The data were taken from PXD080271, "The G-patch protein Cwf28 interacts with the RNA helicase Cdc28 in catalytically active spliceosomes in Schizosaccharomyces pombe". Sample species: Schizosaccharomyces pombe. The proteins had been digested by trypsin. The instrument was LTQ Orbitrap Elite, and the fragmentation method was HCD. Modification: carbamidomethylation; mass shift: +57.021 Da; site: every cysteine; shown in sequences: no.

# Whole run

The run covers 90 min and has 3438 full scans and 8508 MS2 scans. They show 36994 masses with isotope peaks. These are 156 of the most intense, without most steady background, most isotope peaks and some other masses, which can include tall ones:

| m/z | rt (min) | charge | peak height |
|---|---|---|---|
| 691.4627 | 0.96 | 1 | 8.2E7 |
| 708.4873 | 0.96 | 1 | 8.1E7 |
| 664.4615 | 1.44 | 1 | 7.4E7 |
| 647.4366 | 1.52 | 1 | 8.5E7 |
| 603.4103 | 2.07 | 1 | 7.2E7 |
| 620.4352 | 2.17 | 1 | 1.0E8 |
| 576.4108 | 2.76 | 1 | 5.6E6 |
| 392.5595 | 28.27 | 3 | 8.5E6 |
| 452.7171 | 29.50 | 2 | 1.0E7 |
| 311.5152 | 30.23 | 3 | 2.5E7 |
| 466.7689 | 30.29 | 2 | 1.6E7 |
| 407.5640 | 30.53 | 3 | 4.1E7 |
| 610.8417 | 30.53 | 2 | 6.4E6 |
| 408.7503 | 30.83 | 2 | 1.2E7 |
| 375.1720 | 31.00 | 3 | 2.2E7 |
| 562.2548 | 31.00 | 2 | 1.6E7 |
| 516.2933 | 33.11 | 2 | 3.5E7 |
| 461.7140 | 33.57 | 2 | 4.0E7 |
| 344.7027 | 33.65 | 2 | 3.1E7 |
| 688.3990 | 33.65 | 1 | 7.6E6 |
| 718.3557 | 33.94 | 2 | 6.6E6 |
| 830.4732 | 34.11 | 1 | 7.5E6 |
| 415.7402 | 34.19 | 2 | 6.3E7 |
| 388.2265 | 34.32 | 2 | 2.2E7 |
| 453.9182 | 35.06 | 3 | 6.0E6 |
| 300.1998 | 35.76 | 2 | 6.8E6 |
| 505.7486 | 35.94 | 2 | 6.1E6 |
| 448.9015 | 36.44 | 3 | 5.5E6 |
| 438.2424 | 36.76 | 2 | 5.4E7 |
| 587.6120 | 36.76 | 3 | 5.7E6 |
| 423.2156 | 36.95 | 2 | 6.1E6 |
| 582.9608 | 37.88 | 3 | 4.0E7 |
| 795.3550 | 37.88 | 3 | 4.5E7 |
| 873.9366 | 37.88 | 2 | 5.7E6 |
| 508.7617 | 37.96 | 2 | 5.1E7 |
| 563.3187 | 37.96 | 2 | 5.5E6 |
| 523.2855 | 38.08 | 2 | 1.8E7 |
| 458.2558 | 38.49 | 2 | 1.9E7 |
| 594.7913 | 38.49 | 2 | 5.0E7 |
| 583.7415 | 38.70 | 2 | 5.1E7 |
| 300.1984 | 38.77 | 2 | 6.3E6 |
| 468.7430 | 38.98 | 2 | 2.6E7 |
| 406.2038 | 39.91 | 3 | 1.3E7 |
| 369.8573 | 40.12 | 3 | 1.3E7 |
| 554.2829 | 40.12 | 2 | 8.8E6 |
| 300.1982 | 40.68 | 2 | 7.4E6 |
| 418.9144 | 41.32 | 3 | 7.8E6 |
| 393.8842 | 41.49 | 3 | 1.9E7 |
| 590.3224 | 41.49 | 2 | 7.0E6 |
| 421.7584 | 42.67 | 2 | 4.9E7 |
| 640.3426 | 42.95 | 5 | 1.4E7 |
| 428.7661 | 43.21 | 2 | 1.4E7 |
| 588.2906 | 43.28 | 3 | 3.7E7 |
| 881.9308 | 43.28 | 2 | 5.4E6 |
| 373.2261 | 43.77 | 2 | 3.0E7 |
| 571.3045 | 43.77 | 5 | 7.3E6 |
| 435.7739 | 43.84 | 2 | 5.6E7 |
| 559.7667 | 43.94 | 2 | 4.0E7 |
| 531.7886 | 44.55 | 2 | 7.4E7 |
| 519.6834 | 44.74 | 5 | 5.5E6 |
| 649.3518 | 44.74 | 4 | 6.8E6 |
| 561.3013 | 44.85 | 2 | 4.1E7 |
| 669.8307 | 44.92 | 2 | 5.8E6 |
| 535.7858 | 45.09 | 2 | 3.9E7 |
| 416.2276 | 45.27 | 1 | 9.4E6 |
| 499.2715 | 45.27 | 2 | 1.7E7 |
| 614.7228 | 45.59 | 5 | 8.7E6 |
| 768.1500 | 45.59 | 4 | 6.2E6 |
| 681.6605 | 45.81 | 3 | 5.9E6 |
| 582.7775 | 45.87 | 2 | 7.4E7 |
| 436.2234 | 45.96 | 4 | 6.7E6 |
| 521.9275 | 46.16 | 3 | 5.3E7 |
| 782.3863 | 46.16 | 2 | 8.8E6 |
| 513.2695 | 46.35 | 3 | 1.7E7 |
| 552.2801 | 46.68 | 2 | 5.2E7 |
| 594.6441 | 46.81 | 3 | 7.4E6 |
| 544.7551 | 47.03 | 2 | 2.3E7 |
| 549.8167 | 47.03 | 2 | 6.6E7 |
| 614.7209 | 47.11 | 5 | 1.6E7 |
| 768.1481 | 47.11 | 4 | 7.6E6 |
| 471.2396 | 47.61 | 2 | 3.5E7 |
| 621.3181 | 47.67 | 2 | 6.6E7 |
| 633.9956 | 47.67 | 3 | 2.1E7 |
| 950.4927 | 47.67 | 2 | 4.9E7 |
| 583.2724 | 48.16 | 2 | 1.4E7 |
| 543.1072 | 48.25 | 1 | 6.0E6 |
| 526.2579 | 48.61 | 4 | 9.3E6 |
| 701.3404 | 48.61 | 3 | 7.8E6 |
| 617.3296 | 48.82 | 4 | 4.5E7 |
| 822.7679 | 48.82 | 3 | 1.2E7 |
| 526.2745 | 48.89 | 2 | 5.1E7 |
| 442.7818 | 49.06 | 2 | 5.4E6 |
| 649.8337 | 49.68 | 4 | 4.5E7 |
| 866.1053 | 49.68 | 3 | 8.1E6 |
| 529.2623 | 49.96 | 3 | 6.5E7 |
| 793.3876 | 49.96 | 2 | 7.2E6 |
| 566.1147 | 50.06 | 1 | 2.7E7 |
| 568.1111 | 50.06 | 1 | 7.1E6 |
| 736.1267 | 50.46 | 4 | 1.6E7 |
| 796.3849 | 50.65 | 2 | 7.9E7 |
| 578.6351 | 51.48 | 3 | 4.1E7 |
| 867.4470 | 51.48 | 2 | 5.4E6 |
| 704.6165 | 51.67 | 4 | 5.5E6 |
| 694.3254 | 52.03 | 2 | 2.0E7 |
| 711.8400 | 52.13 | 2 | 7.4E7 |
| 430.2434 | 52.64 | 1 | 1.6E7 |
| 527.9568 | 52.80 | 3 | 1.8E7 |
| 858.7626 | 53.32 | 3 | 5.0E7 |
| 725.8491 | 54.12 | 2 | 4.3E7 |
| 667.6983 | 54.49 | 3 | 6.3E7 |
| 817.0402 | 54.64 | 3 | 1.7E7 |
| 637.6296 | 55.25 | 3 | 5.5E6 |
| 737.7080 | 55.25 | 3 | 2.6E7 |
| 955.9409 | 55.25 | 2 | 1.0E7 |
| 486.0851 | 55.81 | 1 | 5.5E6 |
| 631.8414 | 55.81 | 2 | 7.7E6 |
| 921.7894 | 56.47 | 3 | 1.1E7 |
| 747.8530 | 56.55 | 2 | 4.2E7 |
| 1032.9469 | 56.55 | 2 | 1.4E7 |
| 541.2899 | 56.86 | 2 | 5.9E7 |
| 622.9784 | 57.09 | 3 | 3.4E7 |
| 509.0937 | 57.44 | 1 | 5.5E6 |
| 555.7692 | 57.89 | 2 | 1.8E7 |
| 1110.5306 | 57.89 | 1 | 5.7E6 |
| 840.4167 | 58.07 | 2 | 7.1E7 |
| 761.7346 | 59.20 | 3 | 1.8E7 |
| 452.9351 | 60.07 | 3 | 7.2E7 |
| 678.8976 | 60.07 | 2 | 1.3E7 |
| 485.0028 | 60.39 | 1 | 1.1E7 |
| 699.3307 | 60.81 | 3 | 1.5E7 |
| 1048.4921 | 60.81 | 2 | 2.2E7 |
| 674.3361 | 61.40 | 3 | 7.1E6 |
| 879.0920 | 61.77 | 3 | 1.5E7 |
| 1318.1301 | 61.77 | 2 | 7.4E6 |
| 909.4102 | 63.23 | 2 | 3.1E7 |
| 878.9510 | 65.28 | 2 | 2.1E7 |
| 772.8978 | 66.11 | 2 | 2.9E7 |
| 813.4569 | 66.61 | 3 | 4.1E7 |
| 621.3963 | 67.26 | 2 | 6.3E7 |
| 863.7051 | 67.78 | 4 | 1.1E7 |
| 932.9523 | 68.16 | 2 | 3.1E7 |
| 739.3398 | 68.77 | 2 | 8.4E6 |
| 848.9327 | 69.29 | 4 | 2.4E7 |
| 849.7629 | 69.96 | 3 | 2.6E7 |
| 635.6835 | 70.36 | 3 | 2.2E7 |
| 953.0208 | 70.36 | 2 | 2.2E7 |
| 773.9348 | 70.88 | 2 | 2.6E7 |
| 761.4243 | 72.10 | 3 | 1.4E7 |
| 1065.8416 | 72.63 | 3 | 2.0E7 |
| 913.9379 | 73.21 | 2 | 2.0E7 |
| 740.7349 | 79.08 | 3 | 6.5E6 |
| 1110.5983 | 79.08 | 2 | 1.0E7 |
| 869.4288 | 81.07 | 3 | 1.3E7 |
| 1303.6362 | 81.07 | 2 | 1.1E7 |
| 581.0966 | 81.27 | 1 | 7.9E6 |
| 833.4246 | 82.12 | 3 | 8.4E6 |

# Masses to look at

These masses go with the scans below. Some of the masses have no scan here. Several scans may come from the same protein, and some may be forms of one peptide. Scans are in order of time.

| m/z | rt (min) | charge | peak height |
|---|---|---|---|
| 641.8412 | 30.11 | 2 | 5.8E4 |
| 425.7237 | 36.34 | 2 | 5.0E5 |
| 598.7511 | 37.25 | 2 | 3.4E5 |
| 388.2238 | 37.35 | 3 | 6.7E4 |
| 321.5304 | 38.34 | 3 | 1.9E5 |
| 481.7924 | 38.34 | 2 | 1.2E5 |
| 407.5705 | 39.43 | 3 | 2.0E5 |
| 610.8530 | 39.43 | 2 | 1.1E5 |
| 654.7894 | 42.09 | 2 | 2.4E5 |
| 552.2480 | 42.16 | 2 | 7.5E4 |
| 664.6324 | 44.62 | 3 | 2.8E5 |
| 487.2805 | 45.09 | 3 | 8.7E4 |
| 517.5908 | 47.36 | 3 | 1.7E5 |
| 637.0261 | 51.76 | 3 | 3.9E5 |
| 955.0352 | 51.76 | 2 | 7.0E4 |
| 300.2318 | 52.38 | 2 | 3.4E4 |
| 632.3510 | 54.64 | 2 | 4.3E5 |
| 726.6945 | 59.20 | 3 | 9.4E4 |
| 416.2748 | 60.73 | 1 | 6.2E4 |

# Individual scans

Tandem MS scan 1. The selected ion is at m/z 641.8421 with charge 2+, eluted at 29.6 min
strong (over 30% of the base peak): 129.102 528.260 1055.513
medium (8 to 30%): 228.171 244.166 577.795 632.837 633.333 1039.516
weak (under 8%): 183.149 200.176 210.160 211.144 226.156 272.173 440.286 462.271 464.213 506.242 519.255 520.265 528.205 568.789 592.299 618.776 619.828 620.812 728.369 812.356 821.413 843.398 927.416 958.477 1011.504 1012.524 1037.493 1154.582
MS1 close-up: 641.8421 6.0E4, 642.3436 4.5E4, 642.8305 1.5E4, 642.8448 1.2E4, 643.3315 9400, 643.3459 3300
Best candidate: KVPTEHEPVPK with a sodium ion in place of a proton (+21.982 Da) (unlocalised) (prob. 90%)
Source protein: Large ribosomal subunit protein eL20A (rpl2001, P0CT68)
Marked peaks:
244.166: y2 +PK
440.286: y4 +PV
728.369: y6 +HE[Cation:Na]
1055.513: y9 +PTE
528.260: y9++
1154.582: y10 +V
577.795: y10++
228.171: b2 +KV
843.398: b7
1039.516: b9 +PV
520.265: b9++
568.789: b10++ +P
129.102: y1-H2O
226.156: y2-H2O
519.255: y9-H2O++
210.160: b2-H2O
211.144: b2-NH3
200.176: a2
632.837: prec-H2O++
633.333: prec-NH3++

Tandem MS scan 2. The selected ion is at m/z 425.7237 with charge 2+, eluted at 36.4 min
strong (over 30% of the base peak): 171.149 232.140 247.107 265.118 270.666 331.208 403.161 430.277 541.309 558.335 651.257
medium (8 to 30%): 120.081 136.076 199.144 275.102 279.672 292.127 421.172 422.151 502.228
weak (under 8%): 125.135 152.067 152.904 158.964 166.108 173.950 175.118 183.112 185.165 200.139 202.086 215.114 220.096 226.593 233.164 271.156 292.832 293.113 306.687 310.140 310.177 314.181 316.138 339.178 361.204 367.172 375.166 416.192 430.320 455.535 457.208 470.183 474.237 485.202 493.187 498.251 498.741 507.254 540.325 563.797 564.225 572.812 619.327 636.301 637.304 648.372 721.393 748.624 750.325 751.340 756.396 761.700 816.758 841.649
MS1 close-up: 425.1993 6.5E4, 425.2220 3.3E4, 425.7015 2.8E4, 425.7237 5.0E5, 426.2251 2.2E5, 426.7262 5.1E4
Best candidate: EYQVVGR (prob. 99%)
Source protein: Large ribosomal subunit protein eL20A (rpl2001, P0CT68)
Marked peaks:
175.118: y1 +R
232.140: y2 +G
331.208: y3 +V
430.277: y4 +V
558.335: y5 +Q
279.672: y5++
721.393: y6 +Y
361.204: y6++
293.113: b2 +EY
421.172: b3 +Q
215.114: y2-NH3
314.181: y3-NH3
541.309: y5-NH3
271.156: y5-NH3++
275.102: b2-H2O
403.161: b3-H2O
502.228: b4-H2O
265.118: a2
171.149: int. VV-CO
199.144: int. VV
292.127: int. YQ
136.076: immonium Y

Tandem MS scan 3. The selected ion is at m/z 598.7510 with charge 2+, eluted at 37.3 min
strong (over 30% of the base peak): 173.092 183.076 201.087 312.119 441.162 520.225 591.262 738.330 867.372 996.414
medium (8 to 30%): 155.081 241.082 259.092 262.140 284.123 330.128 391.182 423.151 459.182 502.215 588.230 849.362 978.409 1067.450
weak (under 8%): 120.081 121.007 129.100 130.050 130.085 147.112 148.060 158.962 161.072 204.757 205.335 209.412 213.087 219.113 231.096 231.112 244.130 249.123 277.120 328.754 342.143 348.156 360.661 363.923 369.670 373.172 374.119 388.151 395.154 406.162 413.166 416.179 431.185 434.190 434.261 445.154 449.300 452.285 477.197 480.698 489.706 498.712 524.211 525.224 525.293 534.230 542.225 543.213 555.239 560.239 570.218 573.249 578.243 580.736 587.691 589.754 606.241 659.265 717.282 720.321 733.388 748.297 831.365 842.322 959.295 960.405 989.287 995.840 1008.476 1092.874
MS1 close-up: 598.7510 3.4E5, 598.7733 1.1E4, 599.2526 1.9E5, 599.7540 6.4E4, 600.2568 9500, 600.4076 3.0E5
Best candidate: EAEEFAEEDK (prob. 99%)
Source protein: Endoplasmic reticulum chaperone BiP (bip1, P36604)
Marked peaks:
147.112: y1 +K
262.140: y2 +D
391.182: y3 +E
520.225: y4 +E
591.262: y5 +A
738.330: y6 +F
369.670: y6++
867.372: y7 +E
434.190: y7++
996.414: y8 +E
498.712: y8++
1067.450: y9 +A
534.230: y9++
201.087: b2 +EA
330.128: b3 +E
606.241: b5 +EF
130.085: y1-NH3
244.130: y2-H2O
373.172: y3-H2O
502.215: y4-H2O
573.249: y5-H2O
720.321: y6-H2O
360.661: y6-H2O++
849.362: y7-H2O
978.409: y8-H2O
489.706: y8-H2O++
525.224: y9-H2O++
183.076: b2-H2O
312.119: b3-H2O
441.162: b4-H2O
588.230: b5-H2O
659.265: b6-H2O
173.092: a2
578.243: a5
219.113: int. FA
231.096: int. EE-CO
241.082: int. EE-H2O
249.123: int. EF-CO
259.092: int. EE
277.120: int. EF
348.156: int. EFA
374.119: int. EED
388.151: int. EEF-H2O
406.162: int. EEF
445.154: int. AEED
477.197: int. AEEF
120.081: immonium F

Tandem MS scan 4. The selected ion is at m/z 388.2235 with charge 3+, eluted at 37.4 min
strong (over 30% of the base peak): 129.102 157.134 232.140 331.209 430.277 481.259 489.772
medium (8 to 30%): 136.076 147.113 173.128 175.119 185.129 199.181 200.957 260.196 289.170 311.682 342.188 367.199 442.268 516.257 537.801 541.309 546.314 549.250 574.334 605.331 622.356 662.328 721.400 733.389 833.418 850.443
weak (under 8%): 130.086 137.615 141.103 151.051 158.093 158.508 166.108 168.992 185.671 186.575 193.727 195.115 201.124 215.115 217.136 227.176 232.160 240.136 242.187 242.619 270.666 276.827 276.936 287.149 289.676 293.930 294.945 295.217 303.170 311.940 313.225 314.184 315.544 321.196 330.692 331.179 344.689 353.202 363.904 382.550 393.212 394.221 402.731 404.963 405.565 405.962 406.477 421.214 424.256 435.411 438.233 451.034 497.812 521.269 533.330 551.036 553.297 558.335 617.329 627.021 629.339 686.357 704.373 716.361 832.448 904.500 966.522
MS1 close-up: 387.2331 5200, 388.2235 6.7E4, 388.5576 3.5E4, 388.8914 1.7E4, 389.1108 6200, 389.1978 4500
Compared with scan 2, this peptide measures about 312.22 Da heavier. Shared peaks include that scan's y1, y2, y3, y4, y5 and y6. Moved by the same mass: scan 2's b2 to 605.331 (b5 here), b3 to 733.389 (b6 here).
Best candidate: ALKEYQVVGR (prob. 99%)
Source protein: Large ribosomal subunit protein eL20A (rpl2001, P0CT68)
Marked peaks:
175.119: y1 +R
232.140: y2 +G
331.209: y3 +V
166.108: y3++
430.277: y4 +V
558.335: y5 +Q
721.400: y6 +Y
850.443: y7 +E
489.772: y8++ +K
546.314: y9++ +L
185.129: b2 +AL
313.225: b3 +K
442.268: b4 +E
605.331: b5 +Y
303.170: b5++
733.389: b6 +Q
367.199: b6++
158.093: y1-NH3
215.115: y2-NH3
314.184: y3-NH3
541.309: y5-NH3
704.373: y6-NH3
833.418: y7-NH3
481.259: y8-NH3++
537.801: y9-NH3++
424.256: b4-H2O
716.361: b6-NH3
157.134: a2
382.550: prec-NH3+++
242.187: int. LK
136.076: immonium Y

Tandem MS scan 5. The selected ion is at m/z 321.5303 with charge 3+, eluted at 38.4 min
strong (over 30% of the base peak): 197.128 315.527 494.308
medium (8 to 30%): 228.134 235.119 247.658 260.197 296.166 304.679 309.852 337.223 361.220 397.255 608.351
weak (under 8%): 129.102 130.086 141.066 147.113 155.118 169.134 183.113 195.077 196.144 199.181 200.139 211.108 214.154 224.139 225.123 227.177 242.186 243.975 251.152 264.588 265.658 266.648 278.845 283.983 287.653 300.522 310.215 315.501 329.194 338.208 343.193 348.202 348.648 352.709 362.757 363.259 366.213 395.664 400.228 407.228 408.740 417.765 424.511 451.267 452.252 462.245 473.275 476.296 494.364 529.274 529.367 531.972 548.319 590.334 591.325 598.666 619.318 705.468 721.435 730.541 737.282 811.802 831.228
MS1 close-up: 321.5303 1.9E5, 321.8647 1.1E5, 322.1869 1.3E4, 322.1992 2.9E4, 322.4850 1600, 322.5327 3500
Best candidate: QLLNPHLK (prob. 99%)
Source protein: Large ribosomal subunit protein eL20A (rpl2001, P0CT68)
Marked peaks:
147.113: y1 +K
260.197: y2 +L
397.255: y3 +H
494.308: y4 +P
247.658: y4++
608.351: y5 +N
304.679: y5++
721.435: y6 +L
361.220: y6++
417.765: y7++ +L
278.845: y7+++
408.740: b7++
129.102: y1-H2O
130.086: y1-NH3
242.186: y2-H2O
476.296: y4-H2O
591.325: y5-NH3
296.166: y5-NH3++
352.709: y6-NH3++
224.139: b2-H2O
225.123: b2-NH3
337.223: b3-H2O
338.208: b3-NH3
451.267: b4-H2O
452.252: b4-NH3
548.319: b5-H2O
343.193: b6-H2O++
400.228: b7-NH3++
214.154: a2
315.527: prec-H2O+++
199.181: int. LL-CO
200.139: int. LN-CO
227.177: int. LL
228.134: int. LN
235.119: int. PH
251.152: int. HL
348.202: int. PHL
462.245: int. LNPH

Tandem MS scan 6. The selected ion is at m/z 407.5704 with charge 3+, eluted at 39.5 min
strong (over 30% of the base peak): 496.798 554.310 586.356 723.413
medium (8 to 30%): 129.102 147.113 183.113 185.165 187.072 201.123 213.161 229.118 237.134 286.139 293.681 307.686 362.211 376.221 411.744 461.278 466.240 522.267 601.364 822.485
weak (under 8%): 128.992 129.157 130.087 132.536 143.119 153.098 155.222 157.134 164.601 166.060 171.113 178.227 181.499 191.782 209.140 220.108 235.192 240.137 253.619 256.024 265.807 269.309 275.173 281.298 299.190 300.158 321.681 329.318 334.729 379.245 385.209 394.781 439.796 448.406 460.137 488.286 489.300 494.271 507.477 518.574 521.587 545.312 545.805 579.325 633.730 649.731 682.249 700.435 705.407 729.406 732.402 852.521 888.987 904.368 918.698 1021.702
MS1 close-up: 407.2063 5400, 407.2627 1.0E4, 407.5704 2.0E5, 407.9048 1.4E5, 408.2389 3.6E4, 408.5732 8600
Best candidate: LDAVVHPITQK (prob. 99%)
Source protein: Endoplasmic reticulum chaperone BiP (bip1, P36604)
Marked peaks:
147.113: y1 +K
275.173: y2 +Q
376.221: y3 +T
489.300: y4 +I
586.356: y5 +P
293.681: y5++
723.413: y6 +H
362.211: y6++
822.485: y7 +V
411.744: y7++
461.278: y8++ +V
496.798: y9++ +A
554.310: y10++ +D
229.118: b2 +LD
300.158: b3 +A
732.402: b7
129.102: y1-H2O
130.087: y1-NH3
705.407: y6-H2O
488.286: y9-NH3++
545.312: y10-H2O++
545.805: y10-NH3++
201.123: a2
143.119: int. AV-CO
171.113: int. AV
187.072: int. DA
209.140: int. VH-CO
237.134: int. VH
286.139: int. DAV
385.209: int. DAVV

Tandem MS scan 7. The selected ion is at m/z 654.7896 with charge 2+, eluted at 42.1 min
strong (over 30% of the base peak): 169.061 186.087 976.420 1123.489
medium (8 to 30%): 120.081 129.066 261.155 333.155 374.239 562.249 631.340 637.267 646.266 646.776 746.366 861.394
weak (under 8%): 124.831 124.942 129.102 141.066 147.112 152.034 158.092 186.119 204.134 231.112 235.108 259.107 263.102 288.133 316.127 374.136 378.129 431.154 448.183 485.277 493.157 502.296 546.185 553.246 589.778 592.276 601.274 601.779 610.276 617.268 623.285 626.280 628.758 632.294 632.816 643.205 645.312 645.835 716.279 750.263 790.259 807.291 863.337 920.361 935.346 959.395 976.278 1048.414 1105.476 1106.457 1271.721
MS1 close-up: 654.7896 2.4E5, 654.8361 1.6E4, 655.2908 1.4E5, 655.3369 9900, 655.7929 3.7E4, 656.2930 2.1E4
Best candidate: GQFDDDEQLGGK (prob. 99%)
Source protein: Endoplasmic reticulum chaperone BiP (bip1, P36604)
Marked peaks:
147.112: y1 +K
204.134: y2 +G
261.155: y3 +G
374.239: y4 +L
502.296: y5 +Q
631.340: y6 +E
746.366: y7 +D
861.394: y8 +D
976.420: y9 +D
1123.489: y10 +F
562.249: y10++
626.280: y11++ +Q
186.087: b2 +GQ
333.155: b3 +F
448.183: b4 +D
1048.414: b9
129.102: y1-H2O
959.395: y9-NH3
1105.476: y10-H2O
1106.457: y10-NH3
553.246: y10-H2O++
617.268: y11-H2O++
169.061: b2-NH3
316.127: b3-NH3
431.154: b4-NH3
546.185: b5-NH3
790.259: b7-NH3
158.092: a2
235.108: int. FD-CO
263.102: int. FD
378.129: int. FDD
493.157: int. FDDD
120.081: immonium F

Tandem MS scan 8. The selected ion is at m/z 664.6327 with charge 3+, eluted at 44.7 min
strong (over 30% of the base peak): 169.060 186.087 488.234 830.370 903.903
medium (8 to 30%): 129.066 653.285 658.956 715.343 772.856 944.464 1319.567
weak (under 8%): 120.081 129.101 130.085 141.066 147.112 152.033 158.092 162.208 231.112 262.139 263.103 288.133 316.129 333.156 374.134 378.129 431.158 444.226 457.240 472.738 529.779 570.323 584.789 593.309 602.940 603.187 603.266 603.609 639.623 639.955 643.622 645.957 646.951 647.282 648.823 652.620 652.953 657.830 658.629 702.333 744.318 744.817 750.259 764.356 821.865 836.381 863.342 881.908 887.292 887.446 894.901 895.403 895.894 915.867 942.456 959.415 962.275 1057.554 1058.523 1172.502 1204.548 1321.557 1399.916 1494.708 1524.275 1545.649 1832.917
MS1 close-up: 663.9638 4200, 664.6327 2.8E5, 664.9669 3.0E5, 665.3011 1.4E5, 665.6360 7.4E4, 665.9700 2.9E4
Compared with scan 7, this peptide measures about 683.31 Da heavier. Recurring here: scan 7's b2, b3 and y1. Shifted by that mass, divided by the ion's charge: that scan's y2 to 887.446 (y8 here), y3 to 944.464 (y9 here), y4 to 1057.554 (y10 here), y10++ to 903.903 (y16++ here).
Best candidate: GQFDDDEQLGGKVDPEDK (prob. 99%)
Source protein: Endoplasmic reticulum chaperone BiP (bip1, P36604)
Marked peaks:
147.112: y1 +K
262.139: y2 +D
488.234: y4 +PE
603.266: y5 +D
702.333: y6 +V
887.446: y8 +GK
444.226: y8++
944.464: y9 +G
472.738: y9++
1057.554: y10 +L
593.309: y11++ +Q
657.830: y12++ +E
715.343: y13++ +D
772.856: y14++ +D
830.370: y15++ +D
903.903: y16++ +F
602.940: y16+++
186.087: b2 +GQ
333.156: b3 +F
129.101: y1-H2O
130.085: y1-NH3
584.789: y11-NH3++
648.823: y12-H2O++
894.901: y16-H2O++
959.415: y17-NH3++
169.060: b2-NH3
316.129: b3-NH3
431.158: b4-NH3
744.318: b14-NH3++
158.092: a2
658.629: prec-H2O+++
658.956: prec-NH3+++
263.103: int. FD
378.129: int. FDD
120.081: immonium F
744.817: b14-NH3++ isotope

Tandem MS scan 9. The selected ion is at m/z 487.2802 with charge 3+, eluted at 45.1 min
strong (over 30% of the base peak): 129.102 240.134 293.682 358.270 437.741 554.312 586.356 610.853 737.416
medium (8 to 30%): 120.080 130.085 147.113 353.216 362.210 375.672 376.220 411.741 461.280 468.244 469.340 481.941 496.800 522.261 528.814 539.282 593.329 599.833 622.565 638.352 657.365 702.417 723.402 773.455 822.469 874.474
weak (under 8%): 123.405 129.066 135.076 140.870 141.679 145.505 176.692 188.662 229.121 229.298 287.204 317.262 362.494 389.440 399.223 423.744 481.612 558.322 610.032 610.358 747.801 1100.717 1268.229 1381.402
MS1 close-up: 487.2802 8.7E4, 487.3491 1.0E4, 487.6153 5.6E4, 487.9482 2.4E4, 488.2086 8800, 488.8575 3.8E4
Against scan 6, this peptide measures about 239.13 Da heavier. Shared peaks include scan 6's y5++, y6, y6++, y7, y7++, y8++, y9++ and y10++. Moved by the same mass: that scan's b2 to 468.244 (b4 here), b3 to 539.282 (b5 here).
Best candidate: [Gln->pyro-Glu]-QKLDAVVHPITQK (prob. 99%)
Source protein: Endoplasmic reticulum chaperone BiP (bip1, P36604)
Marked peaks:
147.113: y1 +K
376.220: y3 +TQ
586.356: y5 +PI
293.682: y5++
723.402: y6 +H
362.210: y6++
822.469: y7 +V
411.741: y7++
461.280: y8++ +V
496.800: y9++ +A
554.312: y10++ +D
610.853: y11++ +L
240.134: b2 +[Gln->pyro-Glu]-QK
353.216: b3 +L
468.244: b4 +D
539.282: b5 +A
638.352: b6 +V
737.416: b7 +V
874.474: b8 +H
437.741: b8++
593.329: b11++ +PIT
657.365: b12++ +Q
129.102: y1-H2O
130.085: y1-NH3
522.261: b5-NH3
610.358: a6
481.612: prec-NH3+++
399.223: int. LDAV

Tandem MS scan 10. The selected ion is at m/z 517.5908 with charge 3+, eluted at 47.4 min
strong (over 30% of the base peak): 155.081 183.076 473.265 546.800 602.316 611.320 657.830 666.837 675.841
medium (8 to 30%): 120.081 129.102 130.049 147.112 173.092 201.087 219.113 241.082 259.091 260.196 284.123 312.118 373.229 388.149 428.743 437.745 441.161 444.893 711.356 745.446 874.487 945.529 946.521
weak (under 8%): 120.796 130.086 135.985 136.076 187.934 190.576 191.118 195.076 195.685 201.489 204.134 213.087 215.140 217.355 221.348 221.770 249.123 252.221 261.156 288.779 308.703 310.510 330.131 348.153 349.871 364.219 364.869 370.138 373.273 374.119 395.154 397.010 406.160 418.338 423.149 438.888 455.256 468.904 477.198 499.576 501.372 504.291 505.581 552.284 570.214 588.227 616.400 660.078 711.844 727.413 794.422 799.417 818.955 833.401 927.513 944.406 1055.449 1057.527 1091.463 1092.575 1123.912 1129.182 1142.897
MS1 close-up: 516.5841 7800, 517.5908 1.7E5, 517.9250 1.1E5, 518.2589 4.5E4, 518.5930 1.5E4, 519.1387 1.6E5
Against scan 3, the neutral mass is about 354.26 Da heavier. The peaks in common include that scan's b2, b3 and y1. Shifted by that mass: scan 3's y2 to 616.400 (y5 here), y3 to 745.446 (y6 here), y4 to 874.487 (y7 here), y5 to 945.529 (y8 here), y6 to 1092.575 (y9 here).
Best candidate: EAEEFAEEDKILK (prob. 99%)
Source protein: Endoplasmic reticulum chaperone BiP (bip1, P36604)
Marked peaks:
147.112: y1 +K
260.196: y2 +L
501.372: y4 +KI
616.400: y5 +D
308.703: y5++
745.446: y6 +E
373.229: y6++
874.487: y7 +E
437.745: y7++
945.529: y8 +A
473.265: y8++
1092.575: y9 +F
546.800: y9++
611.320: y10++ +E
675.841: y11++ +E
711.356: y12++ +A
201.087: b2 +EA
330.131: b3 +E
129.102: y1-H2O
130.086: y1-NH3
364.219: y6-H2O++
428.743: y7-H2O++
927.513: y8-H2O
602.316: y10-H2O++
666.837: y11-H2O++
183.076: b2-H2O
312.118: b3-H2O
441.161: b4-H2O
588.227: b5-H2O
173.092: a2
191.118: int. FA-CO
219.113: int. FA
241.082: int. EE-H2O
259.091: int. EE
348.153: int. EFA
374.119: int. EED
388.149: int. EEF-H2O
406.160: int. EEF
477.198: int. AEEF
120.081: immonium F

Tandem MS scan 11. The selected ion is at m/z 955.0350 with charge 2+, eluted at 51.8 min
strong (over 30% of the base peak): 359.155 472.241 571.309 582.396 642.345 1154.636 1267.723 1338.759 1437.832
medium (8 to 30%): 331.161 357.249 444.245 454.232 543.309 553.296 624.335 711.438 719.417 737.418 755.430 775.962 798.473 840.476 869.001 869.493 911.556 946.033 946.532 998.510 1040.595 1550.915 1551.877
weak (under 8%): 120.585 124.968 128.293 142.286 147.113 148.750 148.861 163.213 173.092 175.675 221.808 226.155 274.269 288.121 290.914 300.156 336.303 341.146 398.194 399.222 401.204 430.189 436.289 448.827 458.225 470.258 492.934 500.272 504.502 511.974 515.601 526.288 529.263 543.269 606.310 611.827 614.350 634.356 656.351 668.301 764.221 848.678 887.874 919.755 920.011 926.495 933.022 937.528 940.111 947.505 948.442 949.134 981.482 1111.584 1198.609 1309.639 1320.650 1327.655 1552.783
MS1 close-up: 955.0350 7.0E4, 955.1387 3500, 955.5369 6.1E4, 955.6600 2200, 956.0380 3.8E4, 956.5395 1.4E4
Best candidate: ATGEIVAINEISEPKPLK (prob. 99%)
Source protein: Large ribosomal subunit protein eL20A (rpl2001, P0CT68)
Marked peaks:
147.113: y1 +K
357.249: y3 +PL
582.396: y5 +PK
711.438: y6 +E
798.473: y7 +S
911.556: y8 +I
1040.595: y9 +E
1154.636: y10 +N
1267.723: y11 +I
634.356: y11++
1338.759: y12 +A
1437.832: y13 +V
719.417: y13++
1550.915: y14 +I
775.962: y14++
840.476: y15++ +E
869.001: y16++ +G
173.092: b2 +AT
359.155: b4 +GE
472.241: b5 +I
571.309: b6 +V
642.345: b7 +A
755.430: b8 +I
998.510: b10 +NE
1111.584: b11 +I
1327.655: b13 +SE
341.146: b4-H2O
454.232: b5-H2O
553.296: b6-H2O
624.335: b7-H2O
737.418: b8-H2O
981.482: b10-NH3
331.161: a4
444.245: a5
543.309: a6
614.350: a7
946.033: prec-H2O++
946.532: prec-NH3++
226.155: int. PK
288.121: int. TGE
300.156: int. GEI
399.222: int. GEIV
401.204: int. TGEI
436.289: int. PKPL
470.258: int. INEI

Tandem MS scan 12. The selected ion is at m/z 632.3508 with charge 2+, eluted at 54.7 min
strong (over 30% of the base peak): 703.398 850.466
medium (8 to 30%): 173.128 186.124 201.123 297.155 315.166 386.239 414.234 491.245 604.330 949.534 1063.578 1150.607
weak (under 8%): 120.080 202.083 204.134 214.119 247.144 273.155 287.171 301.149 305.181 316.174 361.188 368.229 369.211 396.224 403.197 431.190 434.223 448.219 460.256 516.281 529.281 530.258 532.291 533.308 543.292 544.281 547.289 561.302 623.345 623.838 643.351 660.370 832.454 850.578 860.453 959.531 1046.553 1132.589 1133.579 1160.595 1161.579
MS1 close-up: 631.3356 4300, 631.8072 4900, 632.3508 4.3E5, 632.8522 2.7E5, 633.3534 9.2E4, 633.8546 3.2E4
Best candidate: LSNVFVIGETGK (prob. 99%)
Source protein: Small ribosomal subunit protein eS4A (rps401, P87158) (or a close relative)
Marked peaks:
204.134: y2 +GK
305.181: y3 +T
434.223: y4 +E
491.245: y5 +G
604.330: y6 +I
703.398: y7 +V
850.466: y8 +F
949.534: y9 +V
1063.578: y10 +N
532.291: y10++
1150.607: y11 +S
201.123: b2 +LS
315.166: b3 +N
414.234: b4 +V
561.302: b5 +F
660.370: b6 +V
186.124: y2-H2O
832.454: y8-H2O
1046.553: y10-NH3
1132.589: y11-H2O
1133.579: y11-NH3
297.155: b3-H2O
396.224: b4-H2O
543.292: b5-H2O
544.281: b5-NH3
173.128: a2
287.171: a3
386.239: a4
533.308: a5
623.345: prec-H2O++
623.838: prec-NH3++
202.083: int. SN
214.119: int. NV
247.144: int. VF
301.149: int. SNV
361.188: int. NVF
448.219: int. SNVF
460.256: int. NVFV
120.080: immonium F

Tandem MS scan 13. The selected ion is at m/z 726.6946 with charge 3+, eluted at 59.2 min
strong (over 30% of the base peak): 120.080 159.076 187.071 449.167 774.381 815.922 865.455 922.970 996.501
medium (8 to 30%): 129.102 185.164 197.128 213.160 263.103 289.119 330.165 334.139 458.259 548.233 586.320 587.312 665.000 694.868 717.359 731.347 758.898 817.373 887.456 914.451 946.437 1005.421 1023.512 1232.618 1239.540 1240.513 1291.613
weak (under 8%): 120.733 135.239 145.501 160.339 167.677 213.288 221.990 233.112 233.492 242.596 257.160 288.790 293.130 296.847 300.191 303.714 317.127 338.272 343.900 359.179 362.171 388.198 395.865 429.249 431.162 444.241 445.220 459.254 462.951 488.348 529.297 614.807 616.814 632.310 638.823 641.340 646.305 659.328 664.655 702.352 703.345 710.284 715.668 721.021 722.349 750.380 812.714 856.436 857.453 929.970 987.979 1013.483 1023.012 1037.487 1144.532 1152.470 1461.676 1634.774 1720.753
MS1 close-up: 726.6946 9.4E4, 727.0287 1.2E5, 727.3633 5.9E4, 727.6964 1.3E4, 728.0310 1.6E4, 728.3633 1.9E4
Best candidate: no confident match

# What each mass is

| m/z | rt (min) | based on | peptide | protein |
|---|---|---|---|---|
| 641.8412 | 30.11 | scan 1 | KVPTEHEPVPK + a sodium ion in place of a proton (+21.982 Da) (site open) | rpl2001 |
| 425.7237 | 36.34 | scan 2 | EYQVVGR | rpl2001 |
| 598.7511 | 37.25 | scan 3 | EAEEFAEEDK | bip1 |
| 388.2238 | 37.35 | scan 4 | ALKEYQVVGR | rpl2001 |
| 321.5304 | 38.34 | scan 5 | QLLNPHLK | rpl2001 |
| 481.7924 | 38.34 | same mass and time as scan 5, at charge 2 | QLLNPHLK | rpl2001 |
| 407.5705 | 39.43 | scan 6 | LDAVVHPITQK | bip1 |
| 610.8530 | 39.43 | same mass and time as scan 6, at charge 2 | LDAVVHPITQK | bip1 |
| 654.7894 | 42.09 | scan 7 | GQFDDDEQLGGK | bip1 |
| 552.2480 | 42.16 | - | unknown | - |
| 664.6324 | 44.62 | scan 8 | GQFDDDEQLGGKVDPEDK | bip1 |
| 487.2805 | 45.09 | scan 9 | [Gln->pyro-Glu]-QKLDAVVHPITQK | bip1 |
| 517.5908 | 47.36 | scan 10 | EAEEFAEEDKILK | bip1 |
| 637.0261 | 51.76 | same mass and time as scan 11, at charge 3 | ATGEIVAINEISEPKPLK | rpl2001 |
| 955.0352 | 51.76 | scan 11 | ATGEIVAINEISEPKPLK | rpl2001 |
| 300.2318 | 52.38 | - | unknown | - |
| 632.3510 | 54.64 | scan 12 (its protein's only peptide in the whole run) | LSNVFVIGETGK | rps401 (or a close relative) (rests on one peptide) |
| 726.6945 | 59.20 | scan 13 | unknown | - |
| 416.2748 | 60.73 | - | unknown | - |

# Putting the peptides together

- Scans 1, 2, 4, 5 and 11: 5 peptides of Large ribosomal subunit protein eL20A (rpl2001, P0CT68). These scans cover residues 2-22, 53-70 and 141-148 of its 176 residues.
- Scans 3, 6, 7, 8, 9 and 10: 6 peptides of Endoplasmic reticulum chaperone BiP (bip1, P36604). These scans cover residues 549-561, 579-596 and 627-639 of its 663 residues.